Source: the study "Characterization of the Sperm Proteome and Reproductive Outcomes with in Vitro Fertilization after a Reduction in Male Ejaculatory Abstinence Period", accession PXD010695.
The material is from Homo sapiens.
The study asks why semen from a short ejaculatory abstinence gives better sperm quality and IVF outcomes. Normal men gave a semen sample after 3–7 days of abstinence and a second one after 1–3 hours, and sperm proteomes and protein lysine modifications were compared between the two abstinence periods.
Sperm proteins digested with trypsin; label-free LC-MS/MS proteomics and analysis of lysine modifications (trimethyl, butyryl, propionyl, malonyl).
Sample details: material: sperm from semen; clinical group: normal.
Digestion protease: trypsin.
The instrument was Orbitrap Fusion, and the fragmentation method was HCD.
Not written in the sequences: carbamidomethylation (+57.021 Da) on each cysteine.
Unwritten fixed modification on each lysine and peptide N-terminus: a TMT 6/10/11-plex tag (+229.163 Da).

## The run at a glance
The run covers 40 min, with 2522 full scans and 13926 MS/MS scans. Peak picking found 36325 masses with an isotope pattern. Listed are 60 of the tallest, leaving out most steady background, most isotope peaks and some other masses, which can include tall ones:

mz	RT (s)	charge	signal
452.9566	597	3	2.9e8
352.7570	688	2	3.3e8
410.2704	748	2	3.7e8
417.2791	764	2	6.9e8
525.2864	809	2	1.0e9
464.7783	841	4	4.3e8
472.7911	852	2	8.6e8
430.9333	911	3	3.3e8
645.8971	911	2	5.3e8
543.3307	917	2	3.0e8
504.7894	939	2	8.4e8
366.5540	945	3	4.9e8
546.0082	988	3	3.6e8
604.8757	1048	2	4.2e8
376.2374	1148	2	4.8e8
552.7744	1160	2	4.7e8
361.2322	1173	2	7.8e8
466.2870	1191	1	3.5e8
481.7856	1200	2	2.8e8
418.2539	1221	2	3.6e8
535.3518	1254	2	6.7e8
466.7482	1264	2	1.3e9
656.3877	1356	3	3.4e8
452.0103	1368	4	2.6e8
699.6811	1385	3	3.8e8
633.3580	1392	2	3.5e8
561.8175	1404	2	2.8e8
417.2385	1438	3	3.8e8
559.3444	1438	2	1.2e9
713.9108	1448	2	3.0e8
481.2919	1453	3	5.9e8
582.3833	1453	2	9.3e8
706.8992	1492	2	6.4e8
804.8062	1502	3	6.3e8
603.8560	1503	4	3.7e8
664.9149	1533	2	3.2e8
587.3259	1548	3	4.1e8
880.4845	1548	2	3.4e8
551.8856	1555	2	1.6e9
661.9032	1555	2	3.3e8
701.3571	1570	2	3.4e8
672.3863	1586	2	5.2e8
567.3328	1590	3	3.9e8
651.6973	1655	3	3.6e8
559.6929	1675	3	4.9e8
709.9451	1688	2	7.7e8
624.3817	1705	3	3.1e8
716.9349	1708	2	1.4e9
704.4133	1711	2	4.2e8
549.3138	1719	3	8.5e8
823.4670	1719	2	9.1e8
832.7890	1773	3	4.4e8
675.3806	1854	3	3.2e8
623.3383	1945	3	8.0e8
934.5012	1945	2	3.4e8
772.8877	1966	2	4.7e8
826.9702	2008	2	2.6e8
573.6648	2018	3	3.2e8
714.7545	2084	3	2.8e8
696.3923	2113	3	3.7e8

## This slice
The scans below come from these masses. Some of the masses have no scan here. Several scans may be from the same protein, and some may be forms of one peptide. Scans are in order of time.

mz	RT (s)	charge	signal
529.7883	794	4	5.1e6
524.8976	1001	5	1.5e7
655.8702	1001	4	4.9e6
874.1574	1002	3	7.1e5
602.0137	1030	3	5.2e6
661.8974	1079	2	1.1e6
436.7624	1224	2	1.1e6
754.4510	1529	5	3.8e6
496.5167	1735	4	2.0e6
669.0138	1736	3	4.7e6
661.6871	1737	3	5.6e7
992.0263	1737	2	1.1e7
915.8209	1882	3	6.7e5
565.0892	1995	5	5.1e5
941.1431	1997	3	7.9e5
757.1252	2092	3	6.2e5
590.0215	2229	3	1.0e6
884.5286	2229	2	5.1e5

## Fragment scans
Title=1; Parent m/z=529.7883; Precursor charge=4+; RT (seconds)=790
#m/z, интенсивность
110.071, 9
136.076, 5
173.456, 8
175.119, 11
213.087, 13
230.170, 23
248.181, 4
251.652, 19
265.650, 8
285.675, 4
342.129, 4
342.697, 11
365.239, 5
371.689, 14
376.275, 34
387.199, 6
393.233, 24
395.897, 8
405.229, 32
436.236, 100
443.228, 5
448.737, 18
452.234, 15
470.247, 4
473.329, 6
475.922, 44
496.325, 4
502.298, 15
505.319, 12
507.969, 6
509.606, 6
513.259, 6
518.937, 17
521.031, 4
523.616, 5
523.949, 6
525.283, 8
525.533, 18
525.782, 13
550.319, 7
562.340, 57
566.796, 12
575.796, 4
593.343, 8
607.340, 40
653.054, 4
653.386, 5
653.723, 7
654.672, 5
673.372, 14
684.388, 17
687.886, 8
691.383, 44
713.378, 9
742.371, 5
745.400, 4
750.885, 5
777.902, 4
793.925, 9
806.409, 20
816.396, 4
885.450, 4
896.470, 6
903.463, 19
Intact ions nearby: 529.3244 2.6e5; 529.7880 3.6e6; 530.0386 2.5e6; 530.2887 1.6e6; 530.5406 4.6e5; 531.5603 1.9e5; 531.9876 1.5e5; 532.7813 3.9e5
Peak annotations:
mz,ion
376.28,y1 +K
505.32,y2 +E
562.34,y3 +G
691.38,y4 +E
806.41,y5 +D
903.46,y6 +P
452.23,y6++
687.89,y8++ +KN
745.40,y9++ +D
793.93,y10++ +P
393.23,b1 +Y
265.65,b2++ +H
742.37,b4 +PD
371.69,b4++
550.32,b5++ +K
607.34,b6++ +N
405.23,b6+++
713.38,b8++ +PD
475.92,b8+++
777.90,b9++ +E
518.94,b9+++
673.37,y4-H2O
885.45,y6-H2O
443.23,y6-H2O++
365.24,a1
502.30,a2
525.28,precursor-H2O++++
525.53,precursor-NH3++++
213.09,internal-PD
342.13,internal-PDE
684.39,internal-PDKN
896.47,internal-PDKNPD
110.07,immonium H
136.08,immonium Y
230.17,tag ion
525.78,precursor-NH3++++ isotope
Sequences that fit:
1. YHPDKNPDEGEK: 99%
Source protein: DnaJ homolog subfamily A member 4 (DNAJA4, Q8WW22)

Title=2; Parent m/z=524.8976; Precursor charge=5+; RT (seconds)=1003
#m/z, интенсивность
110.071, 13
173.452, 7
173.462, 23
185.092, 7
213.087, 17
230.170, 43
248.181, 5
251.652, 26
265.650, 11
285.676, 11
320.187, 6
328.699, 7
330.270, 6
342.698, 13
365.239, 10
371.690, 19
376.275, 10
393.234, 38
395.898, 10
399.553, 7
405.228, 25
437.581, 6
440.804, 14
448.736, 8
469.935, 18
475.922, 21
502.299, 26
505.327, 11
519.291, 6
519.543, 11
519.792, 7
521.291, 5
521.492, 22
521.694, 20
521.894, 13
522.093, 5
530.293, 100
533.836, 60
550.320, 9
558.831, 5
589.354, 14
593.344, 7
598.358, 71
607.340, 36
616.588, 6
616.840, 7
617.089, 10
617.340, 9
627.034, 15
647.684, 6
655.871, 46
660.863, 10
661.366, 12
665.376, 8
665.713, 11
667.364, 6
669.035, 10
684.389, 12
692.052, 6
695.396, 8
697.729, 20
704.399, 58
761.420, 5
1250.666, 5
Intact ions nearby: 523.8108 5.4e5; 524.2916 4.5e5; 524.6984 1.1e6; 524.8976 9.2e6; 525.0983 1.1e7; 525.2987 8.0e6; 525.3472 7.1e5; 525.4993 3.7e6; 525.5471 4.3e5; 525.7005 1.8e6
Relative to scan 1, the neutral mass is about 504.33 Da heavier. Recurring here: scan 1's b1, b2++, b4++, b5++, b6++, b6+++, b8+++ and y1. Moved by the same mass, divided by the ion's charge: that scan's y6++ to 704.40 (y8++ here).
Peak annotations:
mz,ion
376.28,y1 +K
440.80,y3++ +KF
505.33,y4++ +E
533.84,y5++ +G
598.36,y6++ +E
704.40,y8++ +PD
469.94,y8+++
761.42,y9++ +N
627.03,y10+++ +K
665.38,y11+++ +D
697.73,y12+++ +P
393.23,b1 +Y
530.29,b2 +H
265.65,b2++
371.69,b4++ +PD
550.32,b5++ +K
607.34,b6++ +N
405.23,b6+++
655.87,b7++ +P
437.58,b7+++
475.92,b8+++ +D
589.35,y6-H2O++
695.40,y8-H2O++
365.24,a1
502.30,a2
521.29,precursor-H2O^5
521.49,precursor-NH3^5
185.09,internal-PD-CO
213.09,internal-PD
684.39,internal-PDKN
110.07,immonium H
230.17,tag ion
521.69,precursor-NH3^5 isotope
521.89,precursor-NH3^5 2nd isotope
522.09,precursor-NH3^5 3rd isotope
665.71,y11+++ isotope
Sequences that fit:
1. YHPDKNPDEGEKFK: 99%
Source protein: DnaJ homolog subfamily A member 4 (DNAJA4, Q8WW22)

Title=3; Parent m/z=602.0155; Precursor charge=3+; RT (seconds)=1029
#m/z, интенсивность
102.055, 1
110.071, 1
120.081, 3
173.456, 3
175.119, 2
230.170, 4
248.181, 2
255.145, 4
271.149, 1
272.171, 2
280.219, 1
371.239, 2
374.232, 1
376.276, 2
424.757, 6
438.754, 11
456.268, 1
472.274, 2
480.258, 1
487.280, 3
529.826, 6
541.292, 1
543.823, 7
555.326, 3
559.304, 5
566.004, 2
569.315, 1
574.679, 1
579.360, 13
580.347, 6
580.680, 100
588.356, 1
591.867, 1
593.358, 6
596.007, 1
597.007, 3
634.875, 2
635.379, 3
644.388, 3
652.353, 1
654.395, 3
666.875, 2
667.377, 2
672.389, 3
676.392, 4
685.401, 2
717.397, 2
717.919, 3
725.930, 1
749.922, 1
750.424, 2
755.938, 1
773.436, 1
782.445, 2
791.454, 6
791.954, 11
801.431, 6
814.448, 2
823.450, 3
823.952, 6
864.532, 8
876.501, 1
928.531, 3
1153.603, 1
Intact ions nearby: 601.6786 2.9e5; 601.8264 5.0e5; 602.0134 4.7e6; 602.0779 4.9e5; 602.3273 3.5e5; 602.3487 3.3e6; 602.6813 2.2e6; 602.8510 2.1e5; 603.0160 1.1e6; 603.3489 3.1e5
Peak annotations:
mz,ion
175.12,y1 +R
272.17,y2 +P
371.24,y3 +V
928.53,y8
374.23,b2++ +KC
876.50,b3 +E
438.75,b3++
487.28,b4++ +P
543.82,b5++ +I
593.36,b6++ +V
666.88,b7++ +M(+15.99)
717.40,b8++ +T
255.15,y2-NH3
555.33,y5-CH4SO
654.40,y6-CH4SO
814.45,y7-NH3
864.53,y8-CH4SO
1153.60,y10-CH4SO
580.68,precursor-CH4SO+++
596.01,precursor-H2O+++
102.06,immonium E
230.17,tag ion
667.38,b7++ isotope
Sequences that fit:
1. KCEPIVM(+15.99)TVPR: 99%
Source protein: Coronin-1B (CORO1B, Q9BR76)

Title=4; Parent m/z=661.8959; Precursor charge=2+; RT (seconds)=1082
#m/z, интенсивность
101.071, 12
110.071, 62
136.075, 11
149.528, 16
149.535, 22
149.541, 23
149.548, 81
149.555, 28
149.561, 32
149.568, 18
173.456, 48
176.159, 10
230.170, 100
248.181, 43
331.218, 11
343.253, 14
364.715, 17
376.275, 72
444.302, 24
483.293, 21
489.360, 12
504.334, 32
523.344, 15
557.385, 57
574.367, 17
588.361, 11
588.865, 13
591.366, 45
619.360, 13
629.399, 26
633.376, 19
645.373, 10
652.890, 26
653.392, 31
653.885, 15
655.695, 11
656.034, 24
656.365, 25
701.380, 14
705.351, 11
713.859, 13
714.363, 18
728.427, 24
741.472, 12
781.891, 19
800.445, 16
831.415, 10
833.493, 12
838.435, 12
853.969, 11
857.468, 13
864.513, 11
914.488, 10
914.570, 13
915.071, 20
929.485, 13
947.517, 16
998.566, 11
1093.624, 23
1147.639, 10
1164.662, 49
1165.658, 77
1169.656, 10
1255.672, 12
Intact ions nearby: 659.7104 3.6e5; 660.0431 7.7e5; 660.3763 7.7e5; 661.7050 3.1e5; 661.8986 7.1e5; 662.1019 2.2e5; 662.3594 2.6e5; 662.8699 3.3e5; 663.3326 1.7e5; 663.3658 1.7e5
Peak annotations:
mz,ion
376.28,y1 +K
523.34,y2 +F
864.51,y5 +NQV
331.22,b1 +T
701.38,b4 +QNQ
800.45,b5 +V
947.52,b6 +F
652.89,precursor-H2O++
101.07,immonium Q
230.17,tag ion
653.39,precursor-H2O++ isotope
Sequences that fit:
1. TQNQVFK: 85%
Source protein: Calcium-binding and coiled-coil domain-containing protein 1 (CALCOCO1, Q9P1Z2)

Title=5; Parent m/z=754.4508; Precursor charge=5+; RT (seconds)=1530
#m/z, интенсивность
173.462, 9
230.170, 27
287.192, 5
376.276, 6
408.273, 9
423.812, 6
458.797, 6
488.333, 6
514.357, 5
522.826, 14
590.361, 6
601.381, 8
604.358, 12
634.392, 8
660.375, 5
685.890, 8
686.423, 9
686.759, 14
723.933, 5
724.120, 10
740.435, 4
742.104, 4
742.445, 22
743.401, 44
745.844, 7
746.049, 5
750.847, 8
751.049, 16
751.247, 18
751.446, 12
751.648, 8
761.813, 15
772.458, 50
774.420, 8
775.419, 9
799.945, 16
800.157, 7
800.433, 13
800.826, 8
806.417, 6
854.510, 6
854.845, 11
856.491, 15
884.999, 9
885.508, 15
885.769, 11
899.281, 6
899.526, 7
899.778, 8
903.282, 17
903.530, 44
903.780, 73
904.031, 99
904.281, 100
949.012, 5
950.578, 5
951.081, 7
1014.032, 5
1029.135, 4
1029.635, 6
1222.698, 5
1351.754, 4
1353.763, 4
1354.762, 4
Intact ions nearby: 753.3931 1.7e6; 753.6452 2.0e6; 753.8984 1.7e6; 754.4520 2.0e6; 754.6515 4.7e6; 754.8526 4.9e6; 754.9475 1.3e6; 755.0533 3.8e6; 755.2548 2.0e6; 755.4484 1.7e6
Peak annotations:
mz,ion
376.28,y1 +K
423.81,y3++ +IK
488.33,y4++ +E
601.38,y6++ +PE
723.93,y9++ +SAS
772.46,y10++ +P
951.08,y11++ +K
634.39,y11+++
1029.14,y13++ +GV
686.42,y13+++
724.12,y14+++ +L
761.81,y15+++ +I
800.16,y16+++ +D
854.51,y17+++ +Y
408.27,b3++ +VKE
458.80,b4++ +T
522.83,b5++ +Q
604.36,b6++ +Y
685.89,b7++ +Y
743.40,b8++ +D
799.95,b9++ +I
856.49,b10++ +L
885.00,b11++ +G
742.45,b13+++ +VK
750.85,precursor-H2O^5
751.05,precursor-NH3^5
514.36,internal-GVK
230.17,tag ion
686.76,y13+++ isotope
751.25,precursor-NH3^5 isotope
751.45,precursor-NH3^5 2nd isotope
751.65,precursor-NH3^5 3rd isotope
854.85,y17+++ isotope
885.51,b11++ isotope
1029.64,y13++ isotope
Sequences that fit:
1. VKETQYYDILGVKPSASPEEIKK: 99%
Source protein: DnaJ homolog subfamily A member 4 (DNAJA4, Q8WW22)

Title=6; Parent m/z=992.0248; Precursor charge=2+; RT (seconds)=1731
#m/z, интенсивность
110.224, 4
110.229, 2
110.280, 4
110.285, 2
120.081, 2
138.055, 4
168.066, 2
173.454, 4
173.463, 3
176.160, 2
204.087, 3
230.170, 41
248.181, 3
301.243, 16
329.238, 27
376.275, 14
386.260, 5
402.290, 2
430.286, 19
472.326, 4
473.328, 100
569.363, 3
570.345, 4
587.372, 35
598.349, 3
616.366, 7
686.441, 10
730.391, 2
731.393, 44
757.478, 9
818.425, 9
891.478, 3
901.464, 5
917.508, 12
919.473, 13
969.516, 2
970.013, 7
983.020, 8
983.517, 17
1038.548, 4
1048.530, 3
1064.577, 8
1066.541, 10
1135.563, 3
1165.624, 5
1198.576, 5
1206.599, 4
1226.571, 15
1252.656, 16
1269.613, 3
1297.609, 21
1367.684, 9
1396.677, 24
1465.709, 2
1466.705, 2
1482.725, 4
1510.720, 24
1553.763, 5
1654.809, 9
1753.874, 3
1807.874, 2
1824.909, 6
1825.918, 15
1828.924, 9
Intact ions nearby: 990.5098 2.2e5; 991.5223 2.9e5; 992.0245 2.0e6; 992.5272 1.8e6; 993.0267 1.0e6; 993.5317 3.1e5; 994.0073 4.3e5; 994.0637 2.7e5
Peak annotations:
mz,ion
376.28,y1 +K
473.33,y2 +P
587.37,y3 +N
686.44,y4 +V
757.48,y5 +A
917.51,y6 +C
1064.58,y7 +F
1165.62,y8 +T
1252.66,y9 +S
1367.68,y10 +D
1553.76,y11 +W
1654.81,y12 +T
329.24,b1 +V
430.29,b2 +T
616.37,b3 +W
731.39,b4 +D
818.43,b5 +S
919.47,b6 +T
1066.54,b7 +F
1226.57,b8 +C
1297.61,b9 +A
1396.68,b10 +V
1510.72,b11 +N
569.36,y3-H2O
570.35,y3-NH3
598.35,b3-H2O
901.46,b6-H2O
1048.53,b7-H2O
301.24,a1
402.29,a2
891.48,a6
1038.55,a7
1198.58,a8
1269.61,a9
1482.73,a11
983.02,precursor-H2O++
983.52,precursor-NH3++
120.08,immonium F
230.17,tag ion
Sequences that fit:
1. VTWDSTFCAVNPK: 99%
Source protein: Coronin-1B (CORO1B, Q9BR76)

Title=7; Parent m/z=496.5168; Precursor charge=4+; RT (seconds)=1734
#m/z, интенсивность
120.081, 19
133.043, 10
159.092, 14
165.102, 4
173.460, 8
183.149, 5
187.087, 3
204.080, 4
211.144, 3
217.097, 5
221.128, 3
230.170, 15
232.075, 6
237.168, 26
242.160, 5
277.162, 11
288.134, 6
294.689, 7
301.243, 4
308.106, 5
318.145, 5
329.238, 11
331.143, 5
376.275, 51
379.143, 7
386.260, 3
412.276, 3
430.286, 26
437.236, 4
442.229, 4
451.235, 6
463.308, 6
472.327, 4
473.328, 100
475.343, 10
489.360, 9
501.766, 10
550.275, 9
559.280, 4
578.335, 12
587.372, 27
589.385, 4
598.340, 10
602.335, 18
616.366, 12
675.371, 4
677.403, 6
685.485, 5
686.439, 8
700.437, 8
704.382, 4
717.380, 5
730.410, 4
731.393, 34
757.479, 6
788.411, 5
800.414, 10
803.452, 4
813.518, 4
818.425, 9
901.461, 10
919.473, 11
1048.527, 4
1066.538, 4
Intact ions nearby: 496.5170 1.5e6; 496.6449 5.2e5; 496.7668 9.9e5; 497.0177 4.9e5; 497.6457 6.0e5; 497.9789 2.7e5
Same neutral mass as scan 6, at another charge and at about the same time. Recurring here: scan 6's b5, b6, b7, y1, y2, y3, y4 and y5.
Peak annotations:
mz,ion
376.28,y1 +K
473.33,y2 +P
237.17,y2++
587.37,y3 +N
686.44,y4 +V
757.48,y5 +A
329.24,b1 +V
430.29,b2 +T
616.37,b3 +W
731.39,b4 +D
818.43,b5 +S
919.47,b6 +T
1066.54,b7 +F
412.28,b2-H2O
800.41,b5-H2O
901.46,b6-H2O
1048.53,b7-H2O
301.24,a1
204.08,internal-CA-CO
232.08,internal-CA
288.13,internal-TW
308.11,internal-FC
331.14,internal-CAV
379.14,internal-FCA
120.08,immonium F
133.04,immonium C(cam)
159.09,immonium W
230.17,tag ion
Sequences that fit:
1. VTWDSTFCAVNPK: 99%
Source protein: Coronin-1B (CORO1B, Q9BR76)

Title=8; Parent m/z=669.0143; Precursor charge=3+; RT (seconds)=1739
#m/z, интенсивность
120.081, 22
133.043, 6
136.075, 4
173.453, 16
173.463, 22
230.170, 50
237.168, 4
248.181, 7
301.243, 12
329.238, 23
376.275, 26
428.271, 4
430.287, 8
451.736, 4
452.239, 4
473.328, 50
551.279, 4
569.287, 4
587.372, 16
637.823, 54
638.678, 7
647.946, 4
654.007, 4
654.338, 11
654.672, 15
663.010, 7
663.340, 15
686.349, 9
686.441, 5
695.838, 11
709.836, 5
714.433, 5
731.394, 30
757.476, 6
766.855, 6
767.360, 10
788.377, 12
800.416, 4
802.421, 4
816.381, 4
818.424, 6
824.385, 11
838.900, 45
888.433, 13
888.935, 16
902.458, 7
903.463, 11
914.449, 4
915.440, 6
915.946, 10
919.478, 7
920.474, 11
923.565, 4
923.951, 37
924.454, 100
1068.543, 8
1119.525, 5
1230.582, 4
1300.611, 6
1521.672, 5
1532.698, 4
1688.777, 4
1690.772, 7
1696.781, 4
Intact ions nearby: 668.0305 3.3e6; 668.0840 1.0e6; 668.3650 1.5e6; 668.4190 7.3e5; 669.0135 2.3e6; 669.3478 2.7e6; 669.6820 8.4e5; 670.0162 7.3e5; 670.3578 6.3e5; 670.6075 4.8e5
Peak annotations: none made
Sequences that fit: no peptide assigned

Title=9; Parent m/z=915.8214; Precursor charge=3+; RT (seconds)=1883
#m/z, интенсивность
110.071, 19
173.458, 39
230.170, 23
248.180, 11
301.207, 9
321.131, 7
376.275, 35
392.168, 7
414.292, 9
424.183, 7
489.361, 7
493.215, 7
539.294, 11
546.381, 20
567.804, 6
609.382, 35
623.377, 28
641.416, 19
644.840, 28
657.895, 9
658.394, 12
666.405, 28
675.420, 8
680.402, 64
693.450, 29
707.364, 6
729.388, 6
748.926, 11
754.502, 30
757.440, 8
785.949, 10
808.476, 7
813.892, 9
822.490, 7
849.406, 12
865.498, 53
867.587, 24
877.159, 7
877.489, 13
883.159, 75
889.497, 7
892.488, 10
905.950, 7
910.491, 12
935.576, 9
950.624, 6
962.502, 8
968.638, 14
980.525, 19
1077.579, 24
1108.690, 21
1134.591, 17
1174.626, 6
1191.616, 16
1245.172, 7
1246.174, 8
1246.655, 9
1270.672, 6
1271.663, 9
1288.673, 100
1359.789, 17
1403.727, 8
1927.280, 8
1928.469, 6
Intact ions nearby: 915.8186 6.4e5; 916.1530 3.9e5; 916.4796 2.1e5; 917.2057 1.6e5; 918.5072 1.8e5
Peak annotations:
mz,ion
376.28,y1 +K
489.36,y2 +I
546.38,y3 +G
675.42,y4 +E
822.49,y5 +F
935.58,y6 +L
813.89,b12++
849.41,b13++ +A
905.95,b14++ +L
658.39,y4-NH3
110.07,immonium H
230.17,tag ion
Sequences that fit:
1. LFQEQQNEGHGEALLFEGIK: 90%
Source protein: Protein-arginine deiminase type-4 (PADI4, Q9UM07)

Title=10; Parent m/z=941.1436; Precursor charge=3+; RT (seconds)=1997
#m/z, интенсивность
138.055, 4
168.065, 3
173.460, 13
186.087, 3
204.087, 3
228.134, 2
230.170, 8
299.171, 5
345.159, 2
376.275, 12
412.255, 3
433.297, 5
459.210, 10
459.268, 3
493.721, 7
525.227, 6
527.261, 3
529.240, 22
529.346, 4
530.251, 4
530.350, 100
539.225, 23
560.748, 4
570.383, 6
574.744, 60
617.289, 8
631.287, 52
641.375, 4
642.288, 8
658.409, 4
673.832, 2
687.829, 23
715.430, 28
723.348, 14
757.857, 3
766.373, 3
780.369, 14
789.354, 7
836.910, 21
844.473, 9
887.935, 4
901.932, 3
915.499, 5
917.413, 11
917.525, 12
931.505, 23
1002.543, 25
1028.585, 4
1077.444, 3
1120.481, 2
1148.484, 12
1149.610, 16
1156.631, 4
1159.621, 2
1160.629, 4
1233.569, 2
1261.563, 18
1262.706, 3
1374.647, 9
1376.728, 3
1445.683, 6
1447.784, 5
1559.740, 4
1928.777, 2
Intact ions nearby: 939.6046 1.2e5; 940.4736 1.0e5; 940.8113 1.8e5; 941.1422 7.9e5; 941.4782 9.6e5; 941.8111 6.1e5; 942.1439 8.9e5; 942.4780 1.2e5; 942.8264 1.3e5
Peak annotations:
mz,ion
376.28,y1 +K
433.30,y2 +G
530.35,y3 +P
658.41,y4 +Q
715.43,y5 +G
844.47,y6 +E
931.51,y7 +S
1002.54,y8 +A
1149.61,y9 +F
1262.71,y10 +L
1376.73,y11 +N
1447.78,y12 +A
527.26,b2 +CH
642.29,b3 +D
789.35,b4 +F
917.41,b5 +Q
459.21,b5++
1077.44,b6 +C
539.23,b6++
1148.48,b7 +A
574.74,b7++
1261.56,b8 +L
631.29,b8++
1374.65,b9 +L
687.83,b9++
1445.68,b10 +A
723.35,b10++
1559.74,b11 +N
780.37,b11++
836.91,b12++ +L
901.93,b13-NH3++
1120.48,a7
1233.57,a8
186.09,internal-AN
228.13,internal-NL
299.17,internal-LAN
345.16,internal-CAL
412.26,internal-LLAN
230.17,tag ion
Sequences that fit:
1. CHDFQCALLANLFASEGQPGK: 99%
Source protein: Ester hydrolase C11orf54 (C11orf54, Q9H0W9)

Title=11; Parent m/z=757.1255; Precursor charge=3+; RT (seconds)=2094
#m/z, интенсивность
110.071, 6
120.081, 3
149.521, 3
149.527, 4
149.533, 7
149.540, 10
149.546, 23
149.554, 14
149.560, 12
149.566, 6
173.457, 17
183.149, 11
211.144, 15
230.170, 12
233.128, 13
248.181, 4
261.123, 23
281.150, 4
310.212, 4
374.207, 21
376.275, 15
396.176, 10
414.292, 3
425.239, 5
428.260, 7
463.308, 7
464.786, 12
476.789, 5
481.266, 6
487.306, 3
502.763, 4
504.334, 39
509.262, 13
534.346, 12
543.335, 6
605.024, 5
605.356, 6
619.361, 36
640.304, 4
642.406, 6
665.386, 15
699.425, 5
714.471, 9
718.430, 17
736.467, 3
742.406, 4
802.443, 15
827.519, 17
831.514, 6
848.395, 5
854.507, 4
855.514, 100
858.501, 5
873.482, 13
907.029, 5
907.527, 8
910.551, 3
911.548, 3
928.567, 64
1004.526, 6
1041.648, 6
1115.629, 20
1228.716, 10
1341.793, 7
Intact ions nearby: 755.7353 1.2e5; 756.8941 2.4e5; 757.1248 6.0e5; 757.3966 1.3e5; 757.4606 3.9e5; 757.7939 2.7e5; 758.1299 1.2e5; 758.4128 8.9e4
Peak annotations:
mz,ion
376.28,y1 +K
504.33,y2 +Q
619.36,y3 +N(+0.98)
718.43,y4 +V
831.51,y5 +L
928.57,y6 +P
464.79,y6++
1041.65,y7 +L
414.29,b2 +IA
543.34,b3 +E
642.41,b4 +V
699.43,b5 +G
855.51,b7 +GV
1115.63,b9 +PY
1228.72,b10 +L
1341.79,b11 +L
487.31,y2-NH3
911.55,y6-NH3
827.52,a7
183.15,internal-LP-CO
211.14,internal-LP
233.13,internal-PY-CO
261.12,internal-PY
310.21,internal-PLV
374.21,internal-PYL
425.24,internal-PLVN(+0.98)
230.17,tag ion
Sequences that fit:
1. IAEVGGVPYLLPLVN(+0.98)QK: 99%
Source protein: Ester hydrolase C11orf54 (C11orf54, Q9H0W9)

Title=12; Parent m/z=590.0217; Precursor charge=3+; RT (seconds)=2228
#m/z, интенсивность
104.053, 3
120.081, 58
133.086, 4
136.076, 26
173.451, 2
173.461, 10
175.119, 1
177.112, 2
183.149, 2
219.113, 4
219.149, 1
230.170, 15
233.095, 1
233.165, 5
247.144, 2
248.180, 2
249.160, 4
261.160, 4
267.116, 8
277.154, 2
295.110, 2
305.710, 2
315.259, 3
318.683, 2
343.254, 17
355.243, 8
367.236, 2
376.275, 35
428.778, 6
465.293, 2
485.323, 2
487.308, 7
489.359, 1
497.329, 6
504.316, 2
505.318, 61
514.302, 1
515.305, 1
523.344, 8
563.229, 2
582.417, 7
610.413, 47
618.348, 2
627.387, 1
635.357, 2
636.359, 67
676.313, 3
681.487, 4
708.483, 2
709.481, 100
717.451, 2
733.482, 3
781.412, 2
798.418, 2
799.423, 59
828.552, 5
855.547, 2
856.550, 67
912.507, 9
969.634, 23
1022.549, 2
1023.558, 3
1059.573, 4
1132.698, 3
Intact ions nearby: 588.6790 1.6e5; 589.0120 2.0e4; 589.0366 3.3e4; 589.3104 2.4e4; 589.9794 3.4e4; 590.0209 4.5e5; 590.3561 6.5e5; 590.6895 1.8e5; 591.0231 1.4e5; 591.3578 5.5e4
Peak annotations:
mz,ion
376.28,y1 +K
505.32,y2 +E
636.36,y3 +M
318.68,y3++
799.42,y4 +Y
912.51,y5 +L
1059.57,y6 +F
343.25,b1 +L
497.33,b3 +PG
610.41,b4 +L
709.48,b5 +V
856.55,b6 +F
969.63,b7 +L
1132.70,b8 +Y
487.31,y2-H2O
618.35,y3-H2O
781.41,y4-H2O
315.26,a1
582.42,a4
681.49,a5
828.55,a6
219.15,internal-VF-CO
233.17,internal-FL-CO
247.14,internal-VF
249.16,internal-LY-CO
261.16,internal-FL
267.12,internal-YM-CO
277.15,internal-LY
295.11,internal-YM
367.24,internal-PGLV
514.30,internal-PGLVF
627.39,internal-PGLVFL
104.05,immonium M
120.08,immonium F
136.08,immonium Y
230.17,tag ion
Sequences that fit:
1. LPGLVFLYMEK: 99%
Source protein: Prolargin (PRELP, P51888)

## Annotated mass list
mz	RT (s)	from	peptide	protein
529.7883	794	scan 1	YHPDKNPDEGEK	DNAJA4
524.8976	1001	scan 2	YHPDKNPDEGEKFK	DNAJA4
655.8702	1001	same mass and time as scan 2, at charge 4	YHPDKNPDEGEKFK	DNAJA4
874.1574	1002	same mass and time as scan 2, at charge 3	YHPDKNPDEGEKFK	DNAJA4
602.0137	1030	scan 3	KCEPIVM(+15.99)TVPR	CORO1B
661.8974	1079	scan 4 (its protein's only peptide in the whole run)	TQNQVFK	CALCOCO1 (rests on one peptide)
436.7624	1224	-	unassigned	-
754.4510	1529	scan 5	VKETQYYDILGVKPSASPEEIKK	DNAJA4
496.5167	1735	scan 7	VTWDSTFCAVNPK	CORO1B
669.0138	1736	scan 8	unassigned	-
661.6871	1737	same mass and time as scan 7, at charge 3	VTWDSTFCAVNPK	CORO1B
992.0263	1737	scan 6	VTWDSTFCAVNPK	CORO1B
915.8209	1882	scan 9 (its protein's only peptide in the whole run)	LFQEQQNEGHGEALLFEGIK	PADI4 (rests on one peptide)
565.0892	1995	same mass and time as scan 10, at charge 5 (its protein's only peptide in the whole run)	CHDFQCALLANLFASEGQPGK	C11orf54 (rests on one peptide)
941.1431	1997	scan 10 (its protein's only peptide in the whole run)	CHDFQCALLANLFASEGQPGK	C11orf54 (rests on one peptide)
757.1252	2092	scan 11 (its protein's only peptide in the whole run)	IAEVGGVPYLLPLVN(+0.98)QK	C11orf54 (rests on one peptide)
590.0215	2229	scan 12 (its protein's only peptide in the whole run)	LPGLVFLYMEK	PRELP (rests on one peptide)
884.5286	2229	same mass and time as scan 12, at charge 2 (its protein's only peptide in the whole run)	LPGLVFLYMEK	PRELP (rests on one peptide)

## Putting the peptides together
- Scans 1, 2 and 5: 3 peptides of DnaJ homolog subfamily A member 4 (DNAJA4, Q8WW22). These scans cover residues 2-24 and 33-46 of its 397 residues.
- Scans 3, 6 and 7: 2 peptides of Coronin-1B (CORO1B, Q9BR76). These scans cover residues 34-46 and 344-354 of its 489 residues.
- Scans 10 and 11: 2 peptides of Ester hydrolase C11orf54 (C11orf54, Q9H0W9). These scans cover residues 59-75 and 149-169 of its 315 residues.